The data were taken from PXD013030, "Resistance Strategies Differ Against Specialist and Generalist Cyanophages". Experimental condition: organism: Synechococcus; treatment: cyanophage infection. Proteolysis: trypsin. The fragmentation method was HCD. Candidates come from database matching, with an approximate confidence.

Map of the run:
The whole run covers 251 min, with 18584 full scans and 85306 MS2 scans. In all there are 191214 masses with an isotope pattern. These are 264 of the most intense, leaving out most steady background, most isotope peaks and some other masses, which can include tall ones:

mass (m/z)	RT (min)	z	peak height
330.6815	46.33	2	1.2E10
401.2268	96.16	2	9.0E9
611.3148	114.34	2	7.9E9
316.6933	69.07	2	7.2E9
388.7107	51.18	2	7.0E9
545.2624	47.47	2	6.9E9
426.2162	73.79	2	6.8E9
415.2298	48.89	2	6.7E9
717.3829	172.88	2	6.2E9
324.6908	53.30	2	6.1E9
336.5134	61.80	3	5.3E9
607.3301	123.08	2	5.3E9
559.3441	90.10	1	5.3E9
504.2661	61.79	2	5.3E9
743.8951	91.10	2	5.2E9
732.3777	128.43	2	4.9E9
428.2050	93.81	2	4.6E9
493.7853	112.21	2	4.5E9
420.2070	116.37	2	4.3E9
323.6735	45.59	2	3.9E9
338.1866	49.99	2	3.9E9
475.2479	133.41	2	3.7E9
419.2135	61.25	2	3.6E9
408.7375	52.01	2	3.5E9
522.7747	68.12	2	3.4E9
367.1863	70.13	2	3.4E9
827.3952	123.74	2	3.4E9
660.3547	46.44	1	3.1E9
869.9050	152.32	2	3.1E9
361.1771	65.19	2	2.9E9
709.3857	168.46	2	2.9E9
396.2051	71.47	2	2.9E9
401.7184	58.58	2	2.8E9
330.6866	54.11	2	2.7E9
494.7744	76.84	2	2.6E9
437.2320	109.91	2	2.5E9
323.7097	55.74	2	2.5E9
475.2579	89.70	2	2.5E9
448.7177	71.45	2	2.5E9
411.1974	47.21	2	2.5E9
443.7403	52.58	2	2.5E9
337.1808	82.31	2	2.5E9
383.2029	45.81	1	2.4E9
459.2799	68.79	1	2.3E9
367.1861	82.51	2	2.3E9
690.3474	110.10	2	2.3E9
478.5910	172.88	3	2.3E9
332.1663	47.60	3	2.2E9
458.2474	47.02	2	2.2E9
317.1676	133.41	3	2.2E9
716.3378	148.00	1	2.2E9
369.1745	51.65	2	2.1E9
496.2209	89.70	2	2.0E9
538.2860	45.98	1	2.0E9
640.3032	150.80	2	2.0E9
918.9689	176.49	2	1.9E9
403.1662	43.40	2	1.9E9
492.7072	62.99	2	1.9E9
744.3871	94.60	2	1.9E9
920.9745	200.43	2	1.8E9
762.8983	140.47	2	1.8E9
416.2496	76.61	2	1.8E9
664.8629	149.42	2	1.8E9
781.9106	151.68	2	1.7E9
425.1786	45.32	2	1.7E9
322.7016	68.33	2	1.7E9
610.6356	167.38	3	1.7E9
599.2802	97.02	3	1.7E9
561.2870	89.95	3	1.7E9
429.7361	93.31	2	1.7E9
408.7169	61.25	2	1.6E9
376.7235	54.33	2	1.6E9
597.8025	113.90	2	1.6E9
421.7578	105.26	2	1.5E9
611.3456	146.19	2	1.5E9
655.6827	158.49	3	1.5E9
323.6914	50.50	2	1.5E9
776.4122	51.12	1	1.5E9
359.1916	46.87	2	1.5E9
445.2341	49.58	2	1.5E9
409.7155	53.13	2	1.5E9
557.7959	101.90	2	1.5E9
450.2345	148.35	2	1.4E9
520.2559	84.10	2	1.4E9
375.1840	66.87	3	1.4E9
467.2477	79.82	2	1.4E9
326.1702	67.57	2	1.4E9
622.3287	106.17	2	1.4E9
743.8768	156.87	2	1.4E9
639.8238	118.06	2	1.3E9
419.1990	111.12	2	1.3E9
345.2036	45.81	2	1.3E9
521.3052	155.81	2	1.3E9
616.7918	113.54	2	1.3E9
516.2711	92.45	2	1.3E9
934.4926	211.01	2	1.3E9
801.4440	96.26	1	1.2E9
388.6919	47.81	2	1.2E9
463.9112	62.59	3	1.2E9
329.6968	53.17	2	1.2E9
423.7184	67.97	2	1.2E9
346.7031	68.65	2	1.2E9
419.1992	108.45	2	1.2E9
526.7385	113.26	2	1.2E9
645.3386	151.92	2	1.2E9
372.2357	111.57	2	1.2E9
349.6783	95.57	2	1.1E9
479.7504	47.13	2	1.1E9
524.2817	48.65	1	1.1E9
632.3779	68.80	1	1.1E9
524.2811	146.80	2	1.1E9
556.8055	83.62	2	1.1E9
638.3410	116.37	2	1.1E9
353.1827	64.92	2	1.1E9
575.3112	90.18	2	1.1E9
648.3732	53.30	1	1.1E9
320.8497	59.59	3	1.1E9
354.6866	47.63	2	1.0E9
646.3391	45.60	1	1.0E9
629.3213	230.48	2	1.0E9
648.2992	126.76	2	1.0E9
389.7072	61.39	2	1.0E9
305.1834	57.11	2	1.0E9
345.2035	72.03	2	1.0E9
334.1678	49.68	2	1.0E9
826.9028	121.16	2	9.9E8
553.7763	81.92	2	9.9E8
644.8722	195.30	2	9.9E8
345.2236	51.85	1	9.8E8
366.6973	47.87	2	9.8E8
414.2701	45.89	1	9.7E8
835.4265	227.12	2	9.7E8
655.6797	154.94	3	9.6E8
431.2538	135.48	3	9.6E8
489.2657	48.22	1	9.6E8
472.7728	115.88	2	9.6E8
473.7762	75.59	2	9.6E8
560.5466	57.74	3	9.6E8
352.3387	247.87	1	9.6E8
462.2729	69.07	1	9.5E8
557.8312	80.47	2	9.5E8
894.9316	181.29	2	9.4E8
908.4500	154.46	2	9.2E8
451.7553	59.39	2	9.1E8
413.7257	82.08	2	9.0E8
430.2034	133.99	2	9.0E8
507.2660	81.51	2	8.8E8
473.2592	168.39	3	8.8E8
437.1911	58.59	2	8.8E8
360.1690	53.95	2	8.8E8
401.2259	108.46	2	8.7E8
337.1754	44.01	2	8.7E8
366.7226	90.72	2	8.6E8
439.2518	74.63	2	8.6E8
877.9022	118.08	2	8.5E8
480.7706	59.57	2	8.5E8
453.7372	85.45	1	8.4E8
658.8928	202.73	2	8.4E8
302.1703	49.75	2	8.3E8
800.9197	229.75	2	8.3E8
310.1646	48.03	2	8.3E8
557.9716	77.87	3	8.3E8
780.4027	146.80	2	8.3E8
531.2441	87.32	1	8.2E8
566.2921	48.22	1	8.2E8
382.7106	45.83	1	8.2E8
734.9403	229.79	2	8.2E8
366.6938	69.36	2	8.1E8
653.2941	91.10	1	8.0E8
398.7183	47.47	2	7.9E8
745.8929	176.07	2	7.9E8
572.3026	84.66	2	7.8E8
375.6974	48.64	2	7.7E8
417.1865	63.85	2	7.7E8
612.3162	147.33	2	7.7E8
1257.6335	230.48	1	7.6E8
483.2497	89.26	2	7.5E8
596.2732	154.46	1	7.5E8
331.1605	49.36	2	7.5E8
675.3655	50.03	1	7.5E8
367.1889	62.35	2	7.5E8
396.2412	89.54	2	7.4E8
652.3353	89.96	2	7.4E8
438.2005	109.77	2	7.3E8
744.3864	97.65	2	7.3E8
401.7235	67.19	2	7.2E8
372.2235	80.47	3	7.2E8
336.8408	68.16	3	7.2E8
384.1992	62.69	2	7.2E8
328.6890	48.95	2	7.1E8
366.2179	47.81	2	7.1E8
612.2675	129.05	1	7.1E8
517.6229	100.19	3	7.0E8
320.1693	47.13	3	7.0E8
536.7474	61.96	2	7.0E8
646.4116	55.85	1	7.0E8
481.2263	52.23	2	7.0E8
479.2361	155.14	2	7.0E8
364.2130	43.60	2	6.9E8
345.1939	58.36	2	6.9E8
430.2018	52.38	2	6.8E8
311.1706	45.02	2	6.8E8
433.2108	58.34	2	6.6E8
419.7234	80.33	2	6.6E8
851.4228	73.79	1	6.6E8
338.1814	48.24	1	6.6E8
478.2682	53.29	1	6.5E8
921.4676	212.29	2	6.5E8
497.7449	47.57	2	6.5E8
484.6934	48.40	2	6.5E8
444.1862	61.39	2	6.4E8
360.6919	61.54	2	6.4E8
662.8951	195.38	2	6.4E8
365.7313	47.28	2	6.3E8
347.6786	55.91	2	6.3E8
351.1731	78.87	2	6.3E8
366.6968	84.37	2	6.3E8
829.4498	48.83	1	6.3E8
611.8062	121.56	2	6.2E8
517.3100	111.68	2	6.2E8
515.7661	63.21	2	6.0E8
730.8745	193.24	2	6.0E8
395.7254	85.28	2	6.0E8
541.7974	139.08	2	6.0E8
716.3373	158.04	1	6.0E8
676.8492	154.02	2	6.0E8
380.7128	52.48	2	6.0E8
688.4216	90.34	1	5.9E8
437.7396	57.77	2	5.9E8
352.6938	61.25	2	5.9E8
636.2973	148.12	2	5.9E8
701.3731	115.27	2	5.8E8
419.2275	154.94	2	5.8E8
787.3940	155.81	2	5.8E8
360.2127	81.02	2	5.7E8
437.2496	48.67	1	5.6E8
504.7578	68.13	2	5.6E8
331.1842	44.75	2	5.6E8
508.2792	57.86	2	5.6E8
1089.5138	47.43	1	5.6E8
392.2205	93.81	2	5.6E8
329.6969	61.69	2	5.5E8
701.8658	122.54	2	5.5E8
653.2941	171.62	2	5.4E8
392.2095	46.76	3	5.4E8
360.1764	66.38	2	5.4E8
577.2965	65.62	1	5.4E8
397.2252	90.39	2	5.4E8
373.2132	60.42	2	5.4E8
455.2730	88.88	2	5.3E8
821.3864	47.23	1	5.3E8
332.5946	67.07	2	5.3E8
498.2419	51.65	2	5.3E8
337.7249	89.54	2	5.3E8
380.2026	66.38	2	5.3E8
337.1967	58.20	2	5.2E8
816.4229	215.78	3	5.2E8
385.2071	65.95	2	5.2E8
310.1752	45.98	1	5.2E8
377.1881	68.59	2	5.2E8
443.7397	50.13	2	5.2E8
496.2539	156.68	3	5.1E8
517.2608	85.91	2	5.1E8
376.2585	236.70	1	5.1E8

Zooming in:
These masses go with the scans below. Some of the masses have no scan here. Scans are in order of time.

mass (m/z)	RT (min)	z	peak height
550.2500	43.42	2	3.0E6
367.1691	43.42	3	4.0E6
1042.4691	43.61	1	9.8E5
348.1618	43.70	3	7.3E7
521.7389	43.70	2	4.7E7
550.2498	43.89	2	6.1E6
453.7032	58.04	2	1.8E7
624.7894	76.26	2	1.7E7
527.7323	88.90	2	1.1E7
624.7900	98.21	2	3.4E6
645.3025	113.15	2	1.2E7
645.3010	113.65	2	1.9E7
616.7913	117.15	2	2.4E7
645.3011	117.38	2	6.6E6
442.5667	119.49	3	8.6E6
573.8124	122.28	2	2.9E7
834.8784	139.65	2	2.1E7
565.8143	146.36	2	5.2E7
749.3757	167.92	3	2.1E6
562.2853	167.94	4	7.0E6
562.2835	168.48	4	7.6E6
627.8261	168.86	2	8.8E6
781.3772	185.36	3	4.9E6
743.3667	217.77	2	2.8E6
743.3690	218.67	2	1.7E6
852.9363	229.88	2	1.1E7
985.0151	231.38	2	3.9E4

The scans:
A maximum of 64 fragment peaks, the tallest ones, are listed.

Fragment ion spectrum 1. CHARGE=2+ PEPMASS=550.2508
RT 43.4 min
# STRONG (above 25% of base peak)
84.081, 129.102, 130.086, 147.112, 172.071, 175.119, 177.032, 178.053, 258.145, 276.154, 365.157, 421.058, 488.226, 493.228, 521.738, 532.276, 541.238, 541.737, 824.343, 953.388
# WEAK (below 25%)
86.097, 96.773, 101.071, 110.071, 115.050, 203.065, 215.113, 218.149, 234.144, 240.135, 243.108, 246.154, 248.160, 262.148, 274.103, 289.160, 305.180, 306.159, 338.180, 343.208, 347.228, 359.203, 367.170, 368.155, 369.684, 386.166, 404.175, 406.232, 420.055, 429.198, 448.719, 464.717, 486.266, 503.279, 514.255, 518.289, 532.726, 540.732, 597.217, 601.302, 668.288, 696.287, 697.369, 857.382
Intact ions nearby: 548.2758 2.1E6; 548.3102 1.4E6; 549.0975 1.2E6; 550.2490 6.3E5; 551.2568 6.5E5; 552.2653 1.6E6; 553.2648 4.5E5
Assignments:
84.08,immonium K-17
101.07,immonium Q
110.07,immonium H
115.05,b2
129.10,y1-18
130.09,y1-17
147.11,y1
172.07,b3
215.11,a4
243.11,b4
258.15,y2-18
276.15,y2
429.20,y6(2+)
464.72,y7(2+)
493.23,y8(2+)
503.28,y4
521.74,y9(2+)
541.24,p-18(2+)
541.74,p-17(2+)
597.22,b6
668.29,a7
696.29,b7
824.34,b8
857.38,y6
953.39,b9
Candidate sequences: {"GGGAC(+57.02)H(+57.02)VQEK": "90%"}

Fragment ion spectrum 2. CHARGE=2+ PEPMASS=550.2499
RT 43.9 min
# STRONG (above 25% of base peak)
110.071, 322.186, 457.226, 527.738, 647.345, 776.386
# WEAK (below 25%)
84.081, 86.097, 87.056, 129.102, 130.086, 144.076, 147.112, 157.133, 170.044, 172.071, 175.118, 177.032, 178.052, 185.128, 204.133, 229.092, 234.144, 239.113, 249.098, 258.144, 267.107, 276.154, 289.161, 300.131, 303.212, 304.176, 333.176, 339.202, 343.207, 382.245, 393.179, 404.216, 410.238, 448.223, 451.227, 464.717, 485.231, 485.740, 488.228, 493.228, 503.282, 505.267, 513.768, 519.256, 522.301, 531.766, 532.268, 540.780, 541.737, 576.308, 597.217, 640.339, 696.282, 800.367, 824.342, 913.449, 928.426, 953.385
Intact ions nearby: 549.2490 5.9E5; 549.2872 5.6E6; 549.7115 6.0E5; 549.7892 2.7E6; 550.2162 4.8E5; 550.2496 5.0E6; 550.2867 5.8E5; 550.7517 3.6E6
The same precursor as scan 1. A modification may sit on another residue here, which would move the fragments between the two sites. The peaks in common include that scan's b6, b7, b8, b9, y1, y2 and y4.
Assignments:
84.08,immonium K-17
87.06,a1
110.07,immonium H
129.10,y1-18
130.09,y1-17
144.08,a2
147.11,y1
172.07,b2
229.09,b3
258.14,y2-18
276.15,y2
300.13,b4
404.22,y3
464.72,y8(2+)
493.23,y9(2+)
503.28,y4
541.74,p-17(2+)
597.22,b6
640.34,y5
696.28,b7
800.37,y6
824.34,b8
928.43,y8
953.39,b9
Candidate sequences: {"(+57.02)-GGGAC(+57.02)HVQEK": "75%"}

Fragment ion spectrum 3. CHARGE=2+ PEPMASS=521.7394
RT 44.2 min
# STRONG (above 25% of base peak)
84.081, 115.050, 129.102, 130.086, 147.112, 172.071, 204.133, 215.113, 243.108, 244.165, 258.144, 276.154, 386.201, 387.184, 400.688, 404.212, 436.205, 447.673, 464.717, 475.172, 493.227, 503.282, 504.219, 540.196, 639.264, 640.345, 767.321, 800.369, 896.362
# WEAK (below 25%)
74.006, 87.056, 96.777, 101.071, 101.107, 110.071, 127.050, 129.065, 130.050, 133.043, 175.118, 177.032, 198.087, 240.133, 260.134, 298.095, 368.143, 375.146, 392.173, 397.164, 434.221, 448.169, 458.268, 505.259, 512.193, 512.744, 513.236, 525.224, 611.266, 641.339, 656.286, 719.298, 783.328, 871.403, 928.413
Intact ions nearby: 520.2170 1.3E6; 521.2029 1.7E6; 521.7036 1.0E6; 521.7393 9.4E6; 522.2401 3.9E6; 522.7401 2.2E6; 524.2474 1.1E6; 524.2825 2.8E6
Relative to scan 1, the neutral mass is about 57.02 Da lighter. Shared peaks include scan 1's b2, b3, b4, y1, y2 and y4. Shifted by that mass: that scan's b6 to 540.20, b7 to 639.26, b8 to 767.32, b9 to 896.36, y6 to 800.37.
Assignments:
84.08,immonium K-17
87.06,a2
101.07,immonium Q
101.11,immonium K
110.07,immonium H
115.05,b2
129.07,int(GA)
129.10,y1-18
130.09,y1-17
133.04,immonium C(cam)
147.11,y1
172.07,b3
215.11,a4
243.11,b4
258.14,y2-18
276.15,y2
298.10,int(C(+57.02)H)
386.20,y3-18
387.18,y3-17
392.17,y6-17(2+)
397.16,int(C(+57.02)HV)
400.69,y6(2+)
404.21,y3
436.21,y7(2+)
464.72,y8(2+)
493.23,y9(2+)
503.28,y4
525.22,int(C(+57.02)HVQ)
540.20,b6
611.27,a7
639.26,b7
767.32,b8
800.37,y6
871.40,y7
896.36,b9
Candidate sequences: {"GGGAC(+57.02)HVQEK": "99%"}

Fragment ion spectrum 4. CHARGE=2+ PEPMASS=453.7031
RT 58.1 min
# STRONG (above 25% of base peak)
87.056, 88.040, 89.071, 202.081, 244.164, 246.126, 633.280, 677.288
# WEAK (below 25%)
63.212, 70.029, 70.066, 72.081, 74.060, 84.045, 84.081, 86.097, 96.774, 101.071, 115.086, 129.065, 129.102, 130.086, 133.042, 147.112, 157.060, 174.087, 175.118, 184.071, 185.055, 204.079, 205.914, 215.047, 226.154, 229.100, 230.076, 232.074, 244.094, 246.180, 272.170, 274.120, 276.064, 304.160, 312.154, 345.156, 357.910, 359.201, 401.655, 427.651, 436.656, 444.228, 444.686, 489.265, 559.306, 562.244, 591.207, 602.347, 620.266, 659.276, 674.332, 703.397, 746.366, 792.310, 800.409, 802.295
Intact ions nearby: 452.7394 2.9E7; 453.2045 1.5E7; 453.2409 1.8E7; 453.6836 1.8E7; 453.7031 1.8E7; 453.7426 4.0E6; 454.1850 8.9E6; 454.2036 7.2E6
Assignments:
84.05,immonium E-18
86.10,immonium L/I
133.04,a1
175.12,y1
246.13,a2
274.12,b2
304.16,y2
345.16,b3
562.24,y4
633.28,y5
746.37,y6
Candidate sequences: {"C(+57.02)LAEEER": "99%"}

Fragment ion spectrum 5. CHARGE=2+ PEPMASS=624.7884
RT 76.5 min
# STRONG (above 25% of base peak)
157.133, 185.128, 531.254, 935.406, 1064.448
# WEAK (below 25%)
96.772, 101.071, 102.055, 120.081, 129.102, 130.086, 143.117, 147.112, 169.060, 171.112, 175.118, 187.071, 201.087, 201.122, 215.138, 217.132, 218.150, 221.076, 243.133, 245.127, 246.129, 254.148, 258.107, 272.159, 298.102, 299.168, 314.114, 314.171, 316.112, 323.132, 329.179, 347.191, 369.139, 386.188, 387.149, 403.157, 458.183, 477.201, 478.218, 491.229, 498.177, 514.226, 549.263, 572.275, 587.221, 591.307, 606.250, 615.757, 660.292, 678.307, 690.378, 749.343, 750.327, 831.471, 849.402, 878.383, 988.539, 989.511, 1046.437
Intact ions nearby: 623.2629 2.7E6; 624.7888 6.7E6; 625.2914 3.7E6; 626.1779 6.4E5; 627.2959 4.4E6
Assignments:
102.06,immonium E
129.10,y1-18
130.09,y1-17
147.11,y1
157.13,a2
169.06,int(EG-18)
185.13,b2
187.07,int(EG)
201.09,int(EA)
201.12,y2-17
215.14,int(IE-28)
218.15,y2
243.13,int(IE)
258.11,int(GEA)
298.10,int(EGE-18)
314.17,b3
316.11,int(EGE)
329.18,y3-18
347.19,y3
387.15,int(EGEA)
403.16,int(AEW(+15.99))
531.25,y4-18
549.26,y4
660.29,y5-18
678.31,y5
749.34,y6
878.38,y7
935.41,y8
1046.44,y9-18
1064.45,y9
Candidate sequences: {"AIEGEAEW(+15.99)EAK": "45%", "ALEGEAEW(+15.99)EAK": "45%"}

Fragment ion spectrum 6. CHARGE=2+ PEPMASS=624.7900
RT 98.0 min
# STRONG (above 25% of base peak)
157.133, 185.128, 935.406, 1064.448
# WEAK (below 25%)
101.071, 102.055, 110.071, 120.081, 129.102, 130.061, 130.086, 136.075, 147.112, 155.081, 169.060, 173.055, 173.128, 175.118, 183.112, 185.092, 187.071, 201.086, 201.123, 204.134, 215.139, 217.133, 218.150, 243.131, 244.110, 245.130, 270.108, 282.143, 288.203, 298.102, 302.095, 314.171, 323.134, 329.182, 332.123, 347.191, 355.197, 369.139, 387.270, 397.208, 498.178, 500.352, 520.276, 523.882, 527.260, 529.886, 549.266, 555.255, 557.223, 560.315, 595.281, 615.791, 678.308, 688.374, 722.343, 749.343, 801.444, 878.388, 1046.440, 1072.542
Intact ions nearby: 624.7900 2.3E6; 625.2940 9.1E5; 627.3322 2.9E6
Assignments:
102.06,immonium E
129.10,y1-18
130.09,y1-17
147.11,y1
157.13,a2
169.06,int(EG-18)
185.13,b2
187.07,int(EG)
201.09,int(EA)
201.12,y2-17
215.14,int(IE-28)
218.15,y2
243.13,int(IE)
314.17,b3
329.18,y3-18
332.12,int(EW(+15.99))
347.19,y3
549.27,y4
678.31,y5
749.34,y6
878.39,y7
935.41,y8
1046.44,y9-18
1064.45,y9
Candidate sequences: {"AIEGEAEW(+15.99)EAK": "45%", "ALEGEAEW(+15.99)EAK": "45%"}

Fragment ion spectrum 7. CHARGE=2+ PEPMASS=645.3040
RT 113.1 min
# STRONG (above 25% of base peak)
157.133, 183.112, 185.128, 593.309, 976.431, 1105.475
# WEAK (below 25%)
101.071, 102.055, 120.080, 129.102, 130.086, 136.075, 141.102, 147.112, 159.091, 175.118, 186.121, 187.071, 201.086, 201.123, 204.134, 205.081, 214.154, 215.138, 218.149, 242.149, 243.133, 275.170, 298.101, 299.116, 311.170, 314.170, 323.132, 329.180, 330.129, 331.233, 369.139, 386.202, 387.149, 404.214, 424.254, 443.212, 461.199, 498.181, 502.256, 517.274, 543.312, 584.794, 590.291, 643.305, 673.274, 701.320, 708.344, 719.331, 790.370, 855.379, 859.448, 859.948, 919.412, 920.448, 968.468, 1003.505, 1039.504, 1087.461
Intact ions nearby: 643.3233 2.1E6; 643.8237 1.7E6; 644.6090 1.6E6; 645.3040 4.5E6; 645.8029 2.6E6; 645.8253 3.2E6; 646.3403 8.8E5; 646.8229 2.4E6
Assignments:
102.06,immonium E
129.10,y1-18
130.09,y1-17
147.11,y1
157.13,a2
159.09,immonium W
185.13,b2
187.07,int(EG)
201.09,int(EA)
201.12,y2-17
215.14,int(IE-28)
218.15,y2
243.13,int(IE)
314.17,b3
330.13,int(EAE)
386.20,y3-18
387.15,int(EGEA)
404.21,y3
590.29,y4
701.32,y5-18
719.33,y5
790.37,y6
919.41,y7
976.43,y8
1087.46,y9-18
1105.48,y9
Candidate sequences: {"AIEGEAEWE(+57.02)AK": "35%", "ALEGEAEWE(+57.02)AK": "35%"}

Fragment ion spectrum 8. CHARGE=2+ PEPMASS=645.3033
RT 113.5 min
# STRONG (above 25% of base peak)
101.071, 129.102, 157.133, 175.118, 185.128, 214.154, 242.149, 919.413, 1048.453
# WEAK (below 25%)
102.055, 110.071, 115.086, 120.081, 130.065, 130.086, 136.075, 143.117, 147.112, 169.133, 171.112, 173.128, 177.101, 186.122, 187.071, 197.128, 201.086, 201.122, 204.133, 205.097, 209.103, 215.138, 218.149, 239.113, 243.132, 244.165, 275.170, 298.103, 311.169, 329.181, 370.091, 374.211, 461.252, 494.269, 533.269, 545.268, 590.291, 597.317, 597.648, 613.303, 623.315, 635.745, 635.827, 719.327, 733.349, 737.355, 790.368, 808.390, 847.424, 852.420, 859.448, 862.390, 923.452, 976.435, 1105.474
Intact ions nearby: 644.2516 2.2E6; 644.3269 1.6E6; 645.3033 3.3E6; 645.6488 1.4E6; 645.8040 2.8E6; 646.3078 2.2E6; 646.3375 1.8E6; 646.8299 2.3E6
Assignments:
102.06,immonium E
129.10,y1-18
130.09,y1-17
147.11,y1
157.13,a2
185.13,b2
201.12,y2-17
218.15,y2
329.18,y3-18
533.27,y4
719.33,y5
790.37,y6
919.41,y7
976.44,y8
1105.47,y9
Candidate sequences: {"AIEGEAE(+57.02)WEAK": "25%", "ALEGEAE(+57.02)WEAK": "25%", "(+57.02)-AIEGEAEWEAK": "10%"}

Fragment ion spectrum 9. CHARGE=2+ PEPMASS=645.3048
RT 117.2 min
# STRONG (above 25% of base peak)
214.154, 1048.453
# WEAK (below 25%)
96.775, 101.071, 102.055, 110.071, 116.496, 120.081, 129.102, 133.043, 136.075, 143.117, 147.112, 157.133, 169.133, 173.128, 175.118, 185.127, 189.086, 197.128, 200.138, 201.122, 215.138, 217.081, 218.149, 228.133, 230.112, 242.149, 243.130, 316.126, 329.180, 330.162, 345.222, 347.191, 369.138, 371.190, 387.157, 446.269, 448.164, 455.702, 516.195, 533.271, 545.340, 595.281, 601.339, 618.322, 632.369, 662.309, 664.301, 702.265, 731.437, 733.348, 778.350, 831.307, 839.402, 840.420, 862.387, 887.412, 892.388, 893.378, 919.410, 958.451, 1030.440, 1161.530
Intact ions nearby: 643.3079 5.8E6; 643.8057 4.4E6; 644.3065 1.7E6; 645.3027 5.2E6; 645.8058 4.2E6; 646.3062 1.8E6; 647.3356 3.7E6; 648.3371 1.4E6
Assignments:
101.07,a1
102.06,immonium E
129.10,y1-18
147.11,y1
200.14,y2-18
201.12,y2-17
214.15,a2
218.15,y2
242.15,b2
316.13,int(EW)
329.18,y3-18
330.16,y3-17
347.19,y3
371.19,b3
533.27,y4
662.31,y5
733.35,y6
862.39,y7
919.41,y8
1030.44,y9-18
1048.45,y9
1161.53,y10
Candidate sequences: {"(+57.02)-AIEGEAEWEAK": "45%", "(+57.02)-ALEGEAEWEAK": "45%"}

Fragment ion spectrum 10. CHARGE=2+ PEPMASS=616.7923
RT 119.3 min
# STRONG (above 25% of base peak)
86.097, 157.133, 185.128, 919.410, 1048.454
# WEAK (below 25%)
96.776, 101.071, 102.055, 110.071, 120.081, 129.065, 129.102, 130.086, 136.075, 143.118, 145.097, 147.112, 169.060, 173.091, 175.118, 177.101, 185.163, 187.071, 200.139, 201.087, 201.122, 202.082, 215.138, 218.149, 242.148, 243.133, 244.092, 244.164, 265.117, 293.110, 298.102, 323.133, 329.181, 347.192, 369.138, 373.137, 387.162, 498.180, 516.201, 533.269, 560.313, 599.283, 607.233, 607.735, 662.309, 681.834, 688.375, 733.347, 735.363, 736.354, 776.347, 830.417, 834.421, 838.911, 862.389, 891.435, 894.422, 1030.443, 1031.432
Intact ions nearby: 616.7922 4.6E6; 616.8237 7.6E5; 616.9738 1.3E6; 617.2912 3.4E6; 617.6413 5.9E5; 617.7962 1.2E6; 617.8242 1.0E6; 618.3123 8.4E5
Assignments:
86.10,immonium L/I
102.06,immonium E
129.10,y1-18
130.09,y1-17
147.11,y1
157.13,a2
169.06,int(EG-18)
173.09,int(EA-28)
185.13,b2
187.07,int(EG)
200.14,y2-18
201.09,int(EA)
201.12,y2-17
215.14,int(IE-28)
218.15,y2
243.13,int(IE)
329.18,y3-18
347.19,y3
387.16,int(AEW)
533.27,y4
662.31,y5
733.35,y6
862.39,y7
919.41,y8
1030.44,y9-18
1031.43,y9-17
1048.45,y9
Candidate sequences: {"AIEGEAEWEAK": "50%", "ALEGEAEWEAK": "50%"}

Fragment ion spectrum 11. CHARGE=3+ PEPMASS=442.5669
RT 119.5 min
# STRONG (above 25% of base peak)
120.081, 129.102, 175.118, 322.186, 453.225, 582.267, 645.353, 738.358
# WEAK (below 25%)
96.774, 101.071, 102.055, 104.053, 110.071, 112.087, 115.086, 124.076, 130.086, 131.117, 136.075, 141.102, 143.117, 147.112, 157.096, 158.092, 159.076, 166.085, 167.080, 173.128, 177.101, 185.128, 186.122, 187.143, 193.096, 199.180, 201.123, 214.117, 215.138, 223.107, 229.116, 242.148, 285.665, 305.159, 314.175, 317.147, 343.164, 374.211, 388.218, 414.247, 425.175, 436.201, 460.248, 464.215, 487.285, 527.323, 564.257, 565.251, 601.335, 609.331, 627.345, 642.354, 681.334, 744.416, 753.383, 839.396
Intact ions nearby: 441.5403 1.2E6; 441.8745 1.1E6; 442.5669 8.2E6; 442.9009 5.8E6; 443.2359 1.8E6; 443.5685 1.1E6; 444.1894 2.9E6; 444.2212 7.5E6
Assignments:
102.06,immonium E
104.05,immonium M
112.09,immonium R-17
120.08,immonium F
129.10,int(GV-28)
157.10,int(GV)
158.09,y1-17
159.08,int(TG)
173.13,int(TV-28)
175.12,y1
186.12,b1
201.12,int(TV)
229.12,int(VE)
285.67,b5-18(2+)
305.16,y2-17
314.18,b6-18(2+)
322.19,y2
388.22,b3
436.20,y3-17
453.23,y3
487.29,b4
564.26,y4-18
582.27,y4
627.35,b6-18
645.35,b6
681.33,y5
738.36,y6
744.42,b7
839.40,y7
Candidate sequences: {"(+57.02)-KTTVTGVEMFR": "55%", "K(+57.02)TTVTGVEMFR": "30%"}

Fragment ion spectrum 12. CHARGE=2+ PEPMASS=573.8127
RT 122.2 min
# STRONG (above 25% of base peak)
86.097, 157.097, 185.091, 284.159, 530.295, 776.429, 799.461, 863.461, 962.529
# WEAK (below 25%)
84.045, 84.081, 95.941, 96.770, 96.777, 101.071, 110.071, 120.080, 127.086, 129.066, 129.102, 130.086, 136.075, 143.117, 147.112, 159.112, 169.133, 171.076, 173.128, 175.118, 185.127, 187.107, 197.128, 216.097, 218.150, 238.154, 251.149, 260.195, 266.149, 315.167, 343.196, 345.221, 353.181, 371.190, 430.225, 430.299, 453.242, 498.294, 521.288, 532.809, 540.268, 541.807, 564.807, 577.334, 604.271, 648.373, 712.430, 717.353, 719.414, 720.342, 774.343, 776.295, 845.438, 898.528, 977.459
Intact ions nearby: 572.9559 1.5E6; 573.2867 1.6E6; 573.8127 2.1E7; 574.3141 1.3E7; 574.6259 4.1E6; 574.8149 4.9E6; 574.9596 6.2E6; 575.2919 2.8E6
Assignments:
84.08,immonium K-17
86.10,immonium L/I
101.07,int(GA-28)
129.07,int(GA)
129.10,y1-18
130.09,y1-17
147.11,y1
157.10,a2
159.11,int(VS-28)
169.13,int(PV-28)
185.09,b2
187.11,int(VS)
197.13,int(PV)
216.10,int(SGA)
260.20,y2
266.15,b3-18
284.16,b3
315.17,int(VSGA)
343.20,a4
353.18,b4-18
371.19,b4
430.30,y4
498.29,y11-64(2+)
521.29,y11-18(2+)
530.30,y11(2+)
564.81,p-18(2+)
577.33,y5
648.37,y6
712.43,y8-64
719.41,y7
774.34,b9
776.43,y8
799.46,y9-64
863.46,y9
898.53,y10-64
962.53,y10
Candidate sequences: {"SPVSGAAM(+15.99)GLIK": "99%"}

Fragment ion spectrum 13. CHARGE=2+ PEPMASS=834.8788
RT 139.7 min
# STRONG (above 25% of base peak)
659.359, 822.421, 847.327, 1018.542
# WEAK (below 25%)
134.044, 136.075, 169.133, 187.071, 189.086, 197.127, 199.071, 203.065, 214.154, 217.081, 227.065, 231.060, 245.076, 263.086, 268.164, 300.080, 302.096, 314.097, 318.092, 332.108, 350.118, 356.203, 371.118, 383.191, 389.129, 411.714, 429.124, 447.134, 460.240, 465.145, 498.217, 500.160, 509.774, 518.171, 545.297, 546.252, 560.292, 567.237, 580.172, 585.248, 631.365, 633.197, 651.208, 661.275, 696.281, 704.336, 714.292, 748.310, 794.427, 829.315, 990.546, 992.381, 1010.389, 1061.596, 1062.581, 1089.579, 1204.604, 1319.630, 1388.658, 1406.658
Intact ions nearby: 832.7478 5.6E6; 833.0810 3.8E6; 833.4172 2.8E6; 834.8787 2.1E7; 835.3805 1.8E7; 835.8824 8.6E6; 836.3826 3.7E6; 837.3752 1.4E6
Assignments:
134.04,y1
136.08,immonium Y
169.13,int(PV-28)
187.07,int(AD)
189.09,int(SE-28)
197.13,int(PV)
199.07,int(SE-18)
203.07,int(DS)
217.08,int(SE)
231.06,int(DD)
245.08,y2-18
263.09,y2
268.16,int(PVA)
300.08,int(DDS-18)
302.10,int(ADD)
318.09,int(DDS)
332.11,y3-18
350.12,y3
356.20,b3
383.19,int(PVAD)
389.13,int(ADDS)
411.71,b7(2+)
447.13,y4-18
460.24,b8(2+)
465.15,y4
498.22,int(PVADD)
509.77,b9(2+)
545.30,b10(2+)
560.29,b5
580.17,y5
585.25,int(PVADDS)
631.37,a6
633.20,y6-18
651.21,y6
659.36,b6
794.43,a7
822.42,b7
829.32,y8-18
847.33,y8
990.55,a9
992.38,y9-18
1010.39,y9
1018.54,b9
1089.58,b10
1204.60,b11
1319.63,b12
1388.66,b13-18
1406.66,b13
Candidate sequences: {"RAQGFVYPVADDSED": "99%"}

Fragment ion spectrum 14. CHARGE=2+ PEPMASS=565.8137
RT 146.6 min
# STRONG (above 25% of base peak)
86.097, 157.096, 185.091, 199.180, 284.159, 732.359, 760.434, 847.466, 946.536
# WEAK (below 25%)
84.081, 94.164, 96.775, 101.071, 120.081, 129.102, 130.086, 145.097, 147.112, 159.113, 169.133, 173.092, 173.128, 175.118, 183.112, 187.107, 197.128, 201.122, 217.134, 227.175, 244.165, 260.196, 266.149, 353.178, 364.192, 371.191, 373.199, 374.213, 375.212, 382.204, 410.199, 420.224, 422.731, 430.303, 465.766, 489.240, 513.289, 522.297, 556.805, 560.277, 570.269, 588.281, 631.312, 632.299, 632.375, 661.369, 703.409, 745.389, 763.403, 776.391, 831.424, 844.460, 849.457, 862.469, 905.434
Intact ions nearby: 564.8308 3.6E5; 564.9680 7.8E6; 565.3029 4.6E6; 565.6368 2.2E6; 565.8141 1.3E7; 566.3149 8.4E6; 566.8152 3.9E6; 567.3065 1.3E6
Compared with scan 12, this peptide measures about 16.00 Da lighter. Shared peaks include that scan's b2, b3, b4, y1, y2 and y4. Shifted by that mass: that scan's y6 to 632.38, y7 to 703.41, y8 to 760.43, y9 to 847.47, y10 to 946.54.
Assignments:
84.08,immonium K-17
86.10,immonium L/I
129.10,y1-18
130.09,y1-17
147.11,y1
157.10,a2
159.11,int(VS-28)
169.13,int(PV-28)
185.09,b2
187.11,int(VS)
197.13,int(PV)
199.18,int(LI-28)
227.18,int(LI)
260.20,y2
266.15,b3-18
284.16,b3
353.18,b4-18
371.19,b4
410.20,b5-18
430.30,y4
513.29,y11-18(2+)
522.30,y11(2+)
556.81,p-18(2+)
632.38,y6
703.41,y7
760.43,y8
847.47,y9
946.54,y10
Candidate sequences: {"SPVSGAAMGLIK": "99%"}
Likely interfering peptide: M(+15.99)KSVVTTVVTAADAAGR [z=3] - y1 175.12, y4 374.21, y5 489.24, y6 560.28, y7 631.31, y8 732.36, b7 763.40, y9 831.42, b8 862.47

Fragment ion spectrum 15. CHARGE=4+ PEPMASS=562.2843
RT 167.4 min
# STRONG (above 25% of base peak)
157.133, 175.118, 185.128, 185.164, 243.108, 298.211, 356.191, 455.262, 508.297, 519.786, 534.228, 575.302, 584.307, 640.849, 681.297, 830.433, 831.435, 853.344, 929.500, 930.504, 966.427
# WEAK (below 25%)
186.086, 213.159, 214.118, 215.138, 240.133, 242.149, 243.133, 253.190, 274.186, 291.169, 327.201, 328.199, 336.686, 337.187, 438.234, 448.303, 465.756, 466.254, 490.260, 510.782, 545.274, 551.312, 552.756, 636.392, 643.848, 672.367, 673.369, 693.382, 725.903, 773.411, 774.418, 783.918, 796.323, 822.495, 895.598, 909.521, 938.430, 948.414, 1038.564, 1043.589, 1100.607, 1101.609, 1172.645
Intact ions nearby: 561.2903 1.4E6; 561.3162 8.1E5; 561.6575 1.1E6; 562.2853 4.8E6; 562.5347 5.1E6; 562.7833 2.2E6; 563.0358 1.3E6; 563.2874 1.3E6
Assignments:
175.12,y1
215.14,int(LE-28)
243.13,int(LE)
455.26,y8(2+)
508.30,y4
510.78,y9-18(2+)
519.79,y9(2+)
534.23,b4
575.30,y10-18(2+)
584.31,y10(2+)
636.39,y5
640.85,y11(2+)
681.30,b5
725.90,y13(2+)
796.32,b6
822.50,y7
853.34,b7
909.52,y8
938.43,a8
948.41,b8-18
966.43,b8
1038.56,y9
Candidate sequences: {"RFDDFDGLLEESSVKPVHR": "99%"}

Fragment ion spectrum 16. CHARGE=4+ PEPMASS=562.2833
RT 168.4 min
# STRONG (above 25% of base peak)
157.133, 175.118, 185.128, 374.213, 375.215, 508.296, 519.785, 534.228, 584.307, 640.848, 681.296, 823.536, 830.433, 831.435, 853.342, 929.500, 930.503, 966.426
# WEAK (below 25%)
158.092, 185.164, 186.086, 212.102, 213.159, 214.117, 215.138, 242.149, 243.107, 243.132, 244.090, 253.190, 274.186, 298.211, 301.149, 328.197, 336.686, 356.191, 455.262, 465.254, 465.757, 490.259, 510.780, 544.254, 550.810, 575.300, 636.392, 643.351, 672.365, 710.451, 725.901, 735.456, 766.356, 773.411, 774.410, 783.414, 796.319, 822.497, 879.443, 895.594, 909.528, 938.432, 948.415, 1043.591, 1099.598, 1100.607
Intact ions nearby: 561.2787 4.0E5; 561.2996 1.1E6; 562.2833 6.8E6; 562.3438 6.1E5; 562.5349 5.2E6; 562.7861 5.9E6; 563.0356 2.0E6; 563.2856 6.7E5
The same precursor as scan 15. Recurring here: that scan's y5, y7, y8, y8(2+), y9(2+), y10(2+), y11(2+) and y13(2+).
Assignments:
158.09,y1-17
175.12,y1
455.26,y8(2+)
508.30,y4
510.78,y9-18(2+)
519.79,y9(2+)
534.23,b4
575.30,y10-18(2+)
584.31,y10(2+)
636.39,y5
640.85,y11(2+)
681.30,b5
725.90,y13(2+)
735.46,y6
774.41,y14-18(2+)
783.41,y14(2+)
796.32,b6
822.50,y7
853.34,b7
909.53,y8
938.43,a8
948.42,b8-18
966.43,b8
Candidate sequences: {"RFDDFDGLLEESSVKPVHR": "99%"}

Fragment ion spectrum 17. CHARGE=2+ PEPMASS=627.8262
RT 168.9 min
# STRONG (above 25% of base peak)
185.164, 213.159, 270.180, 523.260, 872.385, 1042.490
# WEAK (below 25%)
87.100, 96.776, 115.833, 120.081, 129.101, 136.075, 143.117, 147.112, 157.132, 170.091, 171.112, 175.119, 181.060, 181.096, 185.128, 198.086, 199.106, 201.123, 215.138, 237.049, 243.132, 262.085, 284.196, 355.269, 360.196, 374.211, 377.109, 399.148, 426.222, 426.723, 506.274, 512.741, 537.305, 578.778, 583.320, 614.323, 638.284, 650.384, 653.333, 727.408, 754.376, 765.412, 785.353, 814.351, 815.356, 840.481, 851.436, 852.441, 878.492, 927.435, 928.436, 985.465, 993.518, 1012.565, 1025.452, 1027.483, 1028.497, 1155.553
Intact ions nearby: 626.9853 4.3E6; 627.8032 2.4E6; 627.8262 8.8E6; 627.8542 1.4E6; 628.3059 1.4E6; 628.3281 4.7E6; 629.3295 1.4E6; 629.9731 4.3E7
Assignments:
120.08,immonium F
136.08,immonium Y
143.12,int(IG-28)
171.11,int(IG)
175.12,y1
185.16,a2
201.12,int(LS)
213.16,b2
270.18,b3
284.20,int(IGL)
360.20,y3
512.74,y9-18(2+)
523.26,y4
638.28,y5
785.35,y6
872.39,y7
985.47,y8
1042.49,y9
Candidate sequences: {"VIGLSFDYGQR": "99%"}

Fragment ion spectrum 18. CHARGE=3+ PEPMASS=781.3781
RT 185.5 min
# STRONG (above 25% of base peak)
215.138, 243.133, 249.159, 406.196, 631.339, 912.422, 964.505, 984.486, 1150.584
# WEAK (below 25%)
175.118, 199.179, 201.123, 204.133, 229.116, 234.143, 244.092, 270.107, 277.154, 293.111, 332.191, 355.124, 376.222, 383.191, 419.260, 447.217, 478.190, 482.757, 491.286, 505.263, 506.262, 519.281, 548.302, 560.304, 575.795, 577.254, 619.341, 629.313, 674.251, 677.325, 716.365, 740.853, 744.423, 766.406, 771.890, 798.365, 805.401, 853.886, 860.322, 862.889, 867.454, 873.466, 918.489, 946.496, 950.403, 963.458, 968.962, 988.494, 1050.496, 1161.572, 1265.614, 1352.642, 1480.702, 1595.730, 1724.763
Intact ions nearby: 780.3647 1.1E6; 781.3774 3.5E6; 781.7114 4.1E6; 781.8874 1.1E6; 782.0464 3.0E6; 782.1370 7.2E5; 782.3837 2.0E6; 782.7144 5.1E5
Assignments:
201.12,int(VE-28)
215.14,a2
229.12,int(VE)
234.14,y2
243.13,b2
244.09,int(DGA)
249.16,int(YI-28)
277.15,int(YI)
293.11,int(EY)
376.22,int(YIV)
406.20,b3
419.26,y3
482.76,y8(2+)
491.29,a4
505.26,int(EYIV)
519.28,b4
548.30,y4
575.80,y9(2+)
619.34,y5
740.85,y13(2+)
766.41,y6
798.37,y14(2+)
853.89,y15-18(2+)
862.89,y15(2+)
867.45,y7
912.42,y16(2+)
946.50,y8-18
964.51,y8
968.96,y17(2+)
1050.50,y18(2+)
1150.58,y9
1265.61,y10
1352.64,y11
1480.70,y13
1595.73,y14
1724.76,y15
Candidate sequences: {"IEYIVEDGASDWPTFAEK(+57.02)SK": "70%"}

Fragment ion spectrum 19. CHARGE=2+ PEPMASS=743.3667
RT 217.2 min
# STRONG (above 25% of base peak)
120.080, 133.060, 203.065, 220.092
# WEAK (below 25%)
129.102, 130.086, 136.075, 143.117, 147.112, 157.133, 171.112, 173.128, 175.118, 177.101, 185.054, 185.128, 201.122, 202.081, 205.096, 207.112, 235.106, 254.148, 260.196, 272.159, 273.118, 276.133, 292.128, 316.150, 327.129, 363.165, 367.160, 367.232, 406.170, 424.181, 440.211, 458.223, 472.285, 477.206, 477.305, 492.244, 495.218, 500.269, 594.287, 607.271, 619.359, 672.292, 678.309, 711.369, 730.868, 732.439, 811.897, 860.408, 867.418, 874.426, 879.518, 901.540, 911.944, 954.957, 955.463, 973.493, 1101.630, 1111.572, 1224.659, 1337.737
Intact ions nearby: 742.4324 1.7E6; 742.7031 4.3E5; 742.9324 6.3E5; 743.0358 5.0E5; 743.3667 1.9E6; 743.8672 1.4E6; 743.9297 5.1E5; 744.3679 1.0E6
Assignments:
120.08,immonium F
133.06,y1
136.08,immonium Y
143.12,int(VA-28)
157.13,a2
171.11,int(VA)
173.13,int(LS-28)
177.10,int(GF-28)
185.13,b2
201.12,int(LS)
202.08,y2-18
203.07,y2-17
205.10,int(GF)
207.11,int(FS-28)
220.09,y2
235.11,int(FS)
254.15,b3-18
272.16,b3
276.13,int(AGF)
292.13,int(GFS)
316.15,int(SID)
363.17,int(AGFS)
367.16,y3
367.23,b4-18
406.17,y4-18
424.18,y4
477.21,y5-18
495.22,y5
500.27,b5
594.29,y6
711.37,b8-18
874.43,b9-18
973.49,b10-18
Candidate sequences: {"ALSIDAGTYVAGFSN": "99%"}

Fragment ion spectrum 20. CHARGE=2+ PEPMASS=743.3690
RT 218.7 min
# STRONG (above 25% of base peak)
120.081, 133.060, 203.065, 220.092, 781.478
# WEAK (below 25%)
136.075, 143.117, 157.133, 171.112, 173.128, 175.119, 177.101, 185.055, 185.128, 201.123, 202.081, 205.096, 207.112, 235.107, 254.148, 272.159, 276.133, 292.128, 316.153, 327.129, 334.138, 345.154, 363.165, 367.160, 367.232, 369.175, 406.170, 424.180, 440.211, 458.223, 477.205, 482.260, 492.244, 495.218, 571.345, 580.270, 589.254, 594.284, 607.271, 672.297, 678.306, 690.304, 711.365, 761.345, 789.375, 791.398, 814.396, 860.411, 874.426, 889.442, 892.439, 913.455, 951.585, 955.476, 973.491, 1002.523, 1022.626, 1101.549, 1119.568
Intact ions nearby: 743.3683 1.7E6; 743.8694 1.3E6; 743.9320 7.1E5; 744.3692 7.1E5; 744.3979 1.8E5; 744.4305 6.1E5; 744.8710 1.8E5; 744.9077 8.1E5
Same precursor as scan 19. Recurring here: scan 19's b2, b3, y1, y2, y3, y4, y5 and y6.
Assignments:
120.08,immonium F
133.06,y1
136.08,immonium Y
143.12,int(VA-28)
157.13,a2
171.11,int(VA)
173.13,int(LS-28)
177.10,int(GF-28)
185.13,b2
201.12,int(LS)
202.08,y2-18
203.07,y2-17
205.10,int(GF)
207.11,int(FS-28)
220.09,y2
235.11,int(FS)
254.15,b3-18
272.16,b3
276.13,int(AGF)
292.13,int(GFS)
363.17,int(AGFS)
367.16,y3
367.23,b4-18
406.17,y4-18
424.18,y4
477.21,y5-18
482.26,b5-18
495.22,y5
594.28,y6
711.37,b8-18
874.43,b9-18
892.44,b9
973.49,b10-18
1101.55,b12-18
1119.57,b12
Candidate sequences: {"ALSIDAGTYVAGFSN": "90%"}

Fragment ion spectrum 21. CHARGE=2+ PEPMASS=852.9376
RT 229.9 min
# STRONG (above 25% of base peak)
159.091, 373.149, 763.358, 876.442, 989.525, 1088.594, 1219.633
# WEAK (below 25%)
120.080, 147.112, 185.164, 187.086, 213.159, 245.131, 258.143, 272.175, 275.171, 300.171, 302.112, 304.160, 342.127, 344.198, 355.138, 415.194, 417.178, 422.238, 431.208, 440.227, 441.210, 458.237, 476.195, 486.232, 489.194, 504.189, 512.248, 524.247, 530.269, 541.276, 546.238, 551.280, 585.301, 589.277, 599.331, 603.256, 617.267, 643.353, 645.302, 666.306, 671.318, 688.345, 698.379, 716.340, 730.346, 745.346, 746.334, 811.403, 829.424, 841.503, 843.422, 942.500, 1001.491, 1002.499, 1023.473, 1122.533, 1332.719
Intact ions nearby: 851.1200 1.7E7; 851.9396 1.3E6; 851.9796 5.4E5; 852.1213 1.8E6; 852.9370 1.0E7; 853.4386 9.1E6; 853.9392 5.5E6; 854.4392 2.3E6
Assignments:
120.08,immonium F
147.11,y1
159.09,immonium W
185.16,int(VL-28)
213.16,int(VL)
245.13,int(IM)
258.14,y2-17
272.18,int(WI-28)
275.17,y2
300.17,int(WI)
302.11,int(DW)
342.13,int(PDE)
344.20,int(IMV)
355.14,b3-18
373.15,b3
415.19,int(DWI)
422.24,y3
431.21,int(WIM)
458.24,a4
486.23,b4
489.19,int(PDEF)
546.24,int(DWIM)
551.28,y4
589.28,a5
617.27,b5
666.31,y5
688.35,a6
716.34,b6
745.35,y6-18
746.33,y6-17
763.36,y6
829.42,b7
876.44,y7
942.50,b8
989.53,y8
1088.59,y9
1219.63,y10
1332.72,y11
Candidate sequences: {"ADWIMVLLPDEFQK": "99%"}

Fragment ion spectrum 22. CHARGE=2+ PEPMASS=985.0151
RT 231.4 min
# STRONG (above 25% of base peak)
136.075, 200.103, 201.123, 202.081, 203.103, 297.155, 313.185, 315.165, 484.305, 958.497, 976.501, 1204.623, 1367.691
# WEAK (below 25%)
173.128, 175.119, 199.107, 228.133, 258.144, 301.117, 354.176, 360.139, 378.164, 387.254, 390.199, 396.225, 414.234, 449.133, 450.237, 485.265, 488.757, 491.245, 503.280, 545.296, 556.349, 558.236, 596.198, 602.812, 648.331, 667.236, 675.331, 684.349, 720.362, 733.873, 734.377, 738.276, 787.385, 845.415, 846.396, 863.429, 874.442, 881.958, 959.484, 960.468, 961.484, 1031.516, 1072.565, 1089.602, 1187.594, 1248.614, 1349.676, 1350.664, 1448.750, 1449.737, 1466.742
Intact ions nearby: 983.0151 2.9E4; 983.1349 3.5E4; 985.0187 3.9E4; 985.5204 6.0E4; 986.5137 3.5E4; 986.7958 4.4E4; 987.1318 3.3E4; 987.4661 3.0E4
Assignments:
136.08,immonium Y
173.13,int(SL-28)
200.10,b2
201.12,int(SL)
202.08,int(NS)
228.13,int(IN)
258.14,y3-18
297.16,int(INS-18)
313.19,b3
315.17,int(INS)
378.16,int(DYV)
390.20,y4
396.23,b4-18
414.23,b4
485.27,b5
503.28,y5
648.33,b6
845.42,b8-18
846.40,b8-17
863.43,b8
958.50,b9-18
959.48,b9-17
976.50,b9
1072.57,b10-17
1089.60,b10
1187.59,b11-17
1204.62,b11
1349.68,b12-18
1350.66,b12-17
1367.69,b12
1448.75,b13-18
1449.74,b13-17
1466.74,b13
Candidate sequences: {"QALTAYNTLLDYVINSLG": "99%"}

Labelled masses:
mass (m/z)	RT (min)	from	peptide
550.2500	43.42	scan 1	GGGAC(+57.02)H(+57.02)VQEK
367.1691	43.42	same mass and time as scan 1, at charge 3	GGGAC(+57.02)H(+57.02)VQEK
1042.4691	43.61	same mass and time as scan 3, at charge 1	GGGAC(+57.02)HVQEK
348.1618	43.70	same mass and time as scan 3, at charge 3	GGGAC(+57.02)HVQEK
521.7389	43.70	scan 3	GGGAC(+57.02)HVQEK
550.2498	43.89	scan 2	(+57.02)-GGGAC(+57.02)HVQEK (uncertain)
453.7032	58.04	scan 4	C(+57.02)LAEEER
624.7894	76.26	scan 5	AIEGEAEW(+15.99)EAK (I or L uncertain)
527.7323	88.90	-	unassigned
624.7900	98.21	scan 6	AIEGEAEW(+15.99)EAK (I or L uncertain)
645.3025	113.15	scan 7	AIEGEAEWE(+57.02)AK (only a guess)
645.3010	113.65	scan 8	AIEGEAE(+57.02)WEAK (only a guess)
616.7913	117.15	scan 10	AIEGEAEWEAK (I or L uncertain)
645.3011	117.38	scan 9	(+57.02)-AIEGEAEWEAK (I or L uncertain)
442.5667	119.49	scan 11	(+57.02)-KTTVTGVEMFR (site uncertain)
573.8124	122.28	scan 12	SPVSGAAM(+15.99)GLIK
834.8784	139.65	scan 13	RAQGFVYPVADDSED
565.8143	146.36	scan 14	SPVSGAAMGLIK
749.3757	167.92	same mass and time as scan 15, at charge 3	RFDDFDGLLEESSVKPVHR
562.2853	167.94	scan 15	RFDDFDGLLEESSVKPVHR
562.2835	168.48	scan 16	RFDDFDGLLEESSVKPVHR
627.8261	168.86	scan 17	VIGLSFDYGQR
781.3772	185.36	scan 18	IEYIVEDGASDWPTFAEK(+57.02)SK (uncertain)
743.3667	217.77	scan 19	ALSIDAGTYVAGFSN
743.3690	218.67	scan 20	ALSIDAGTYVAGFSN
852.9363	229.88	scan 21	ADWIMVLLPDEFQK
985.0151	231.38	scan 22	QALTAYNTLLDYVINSLG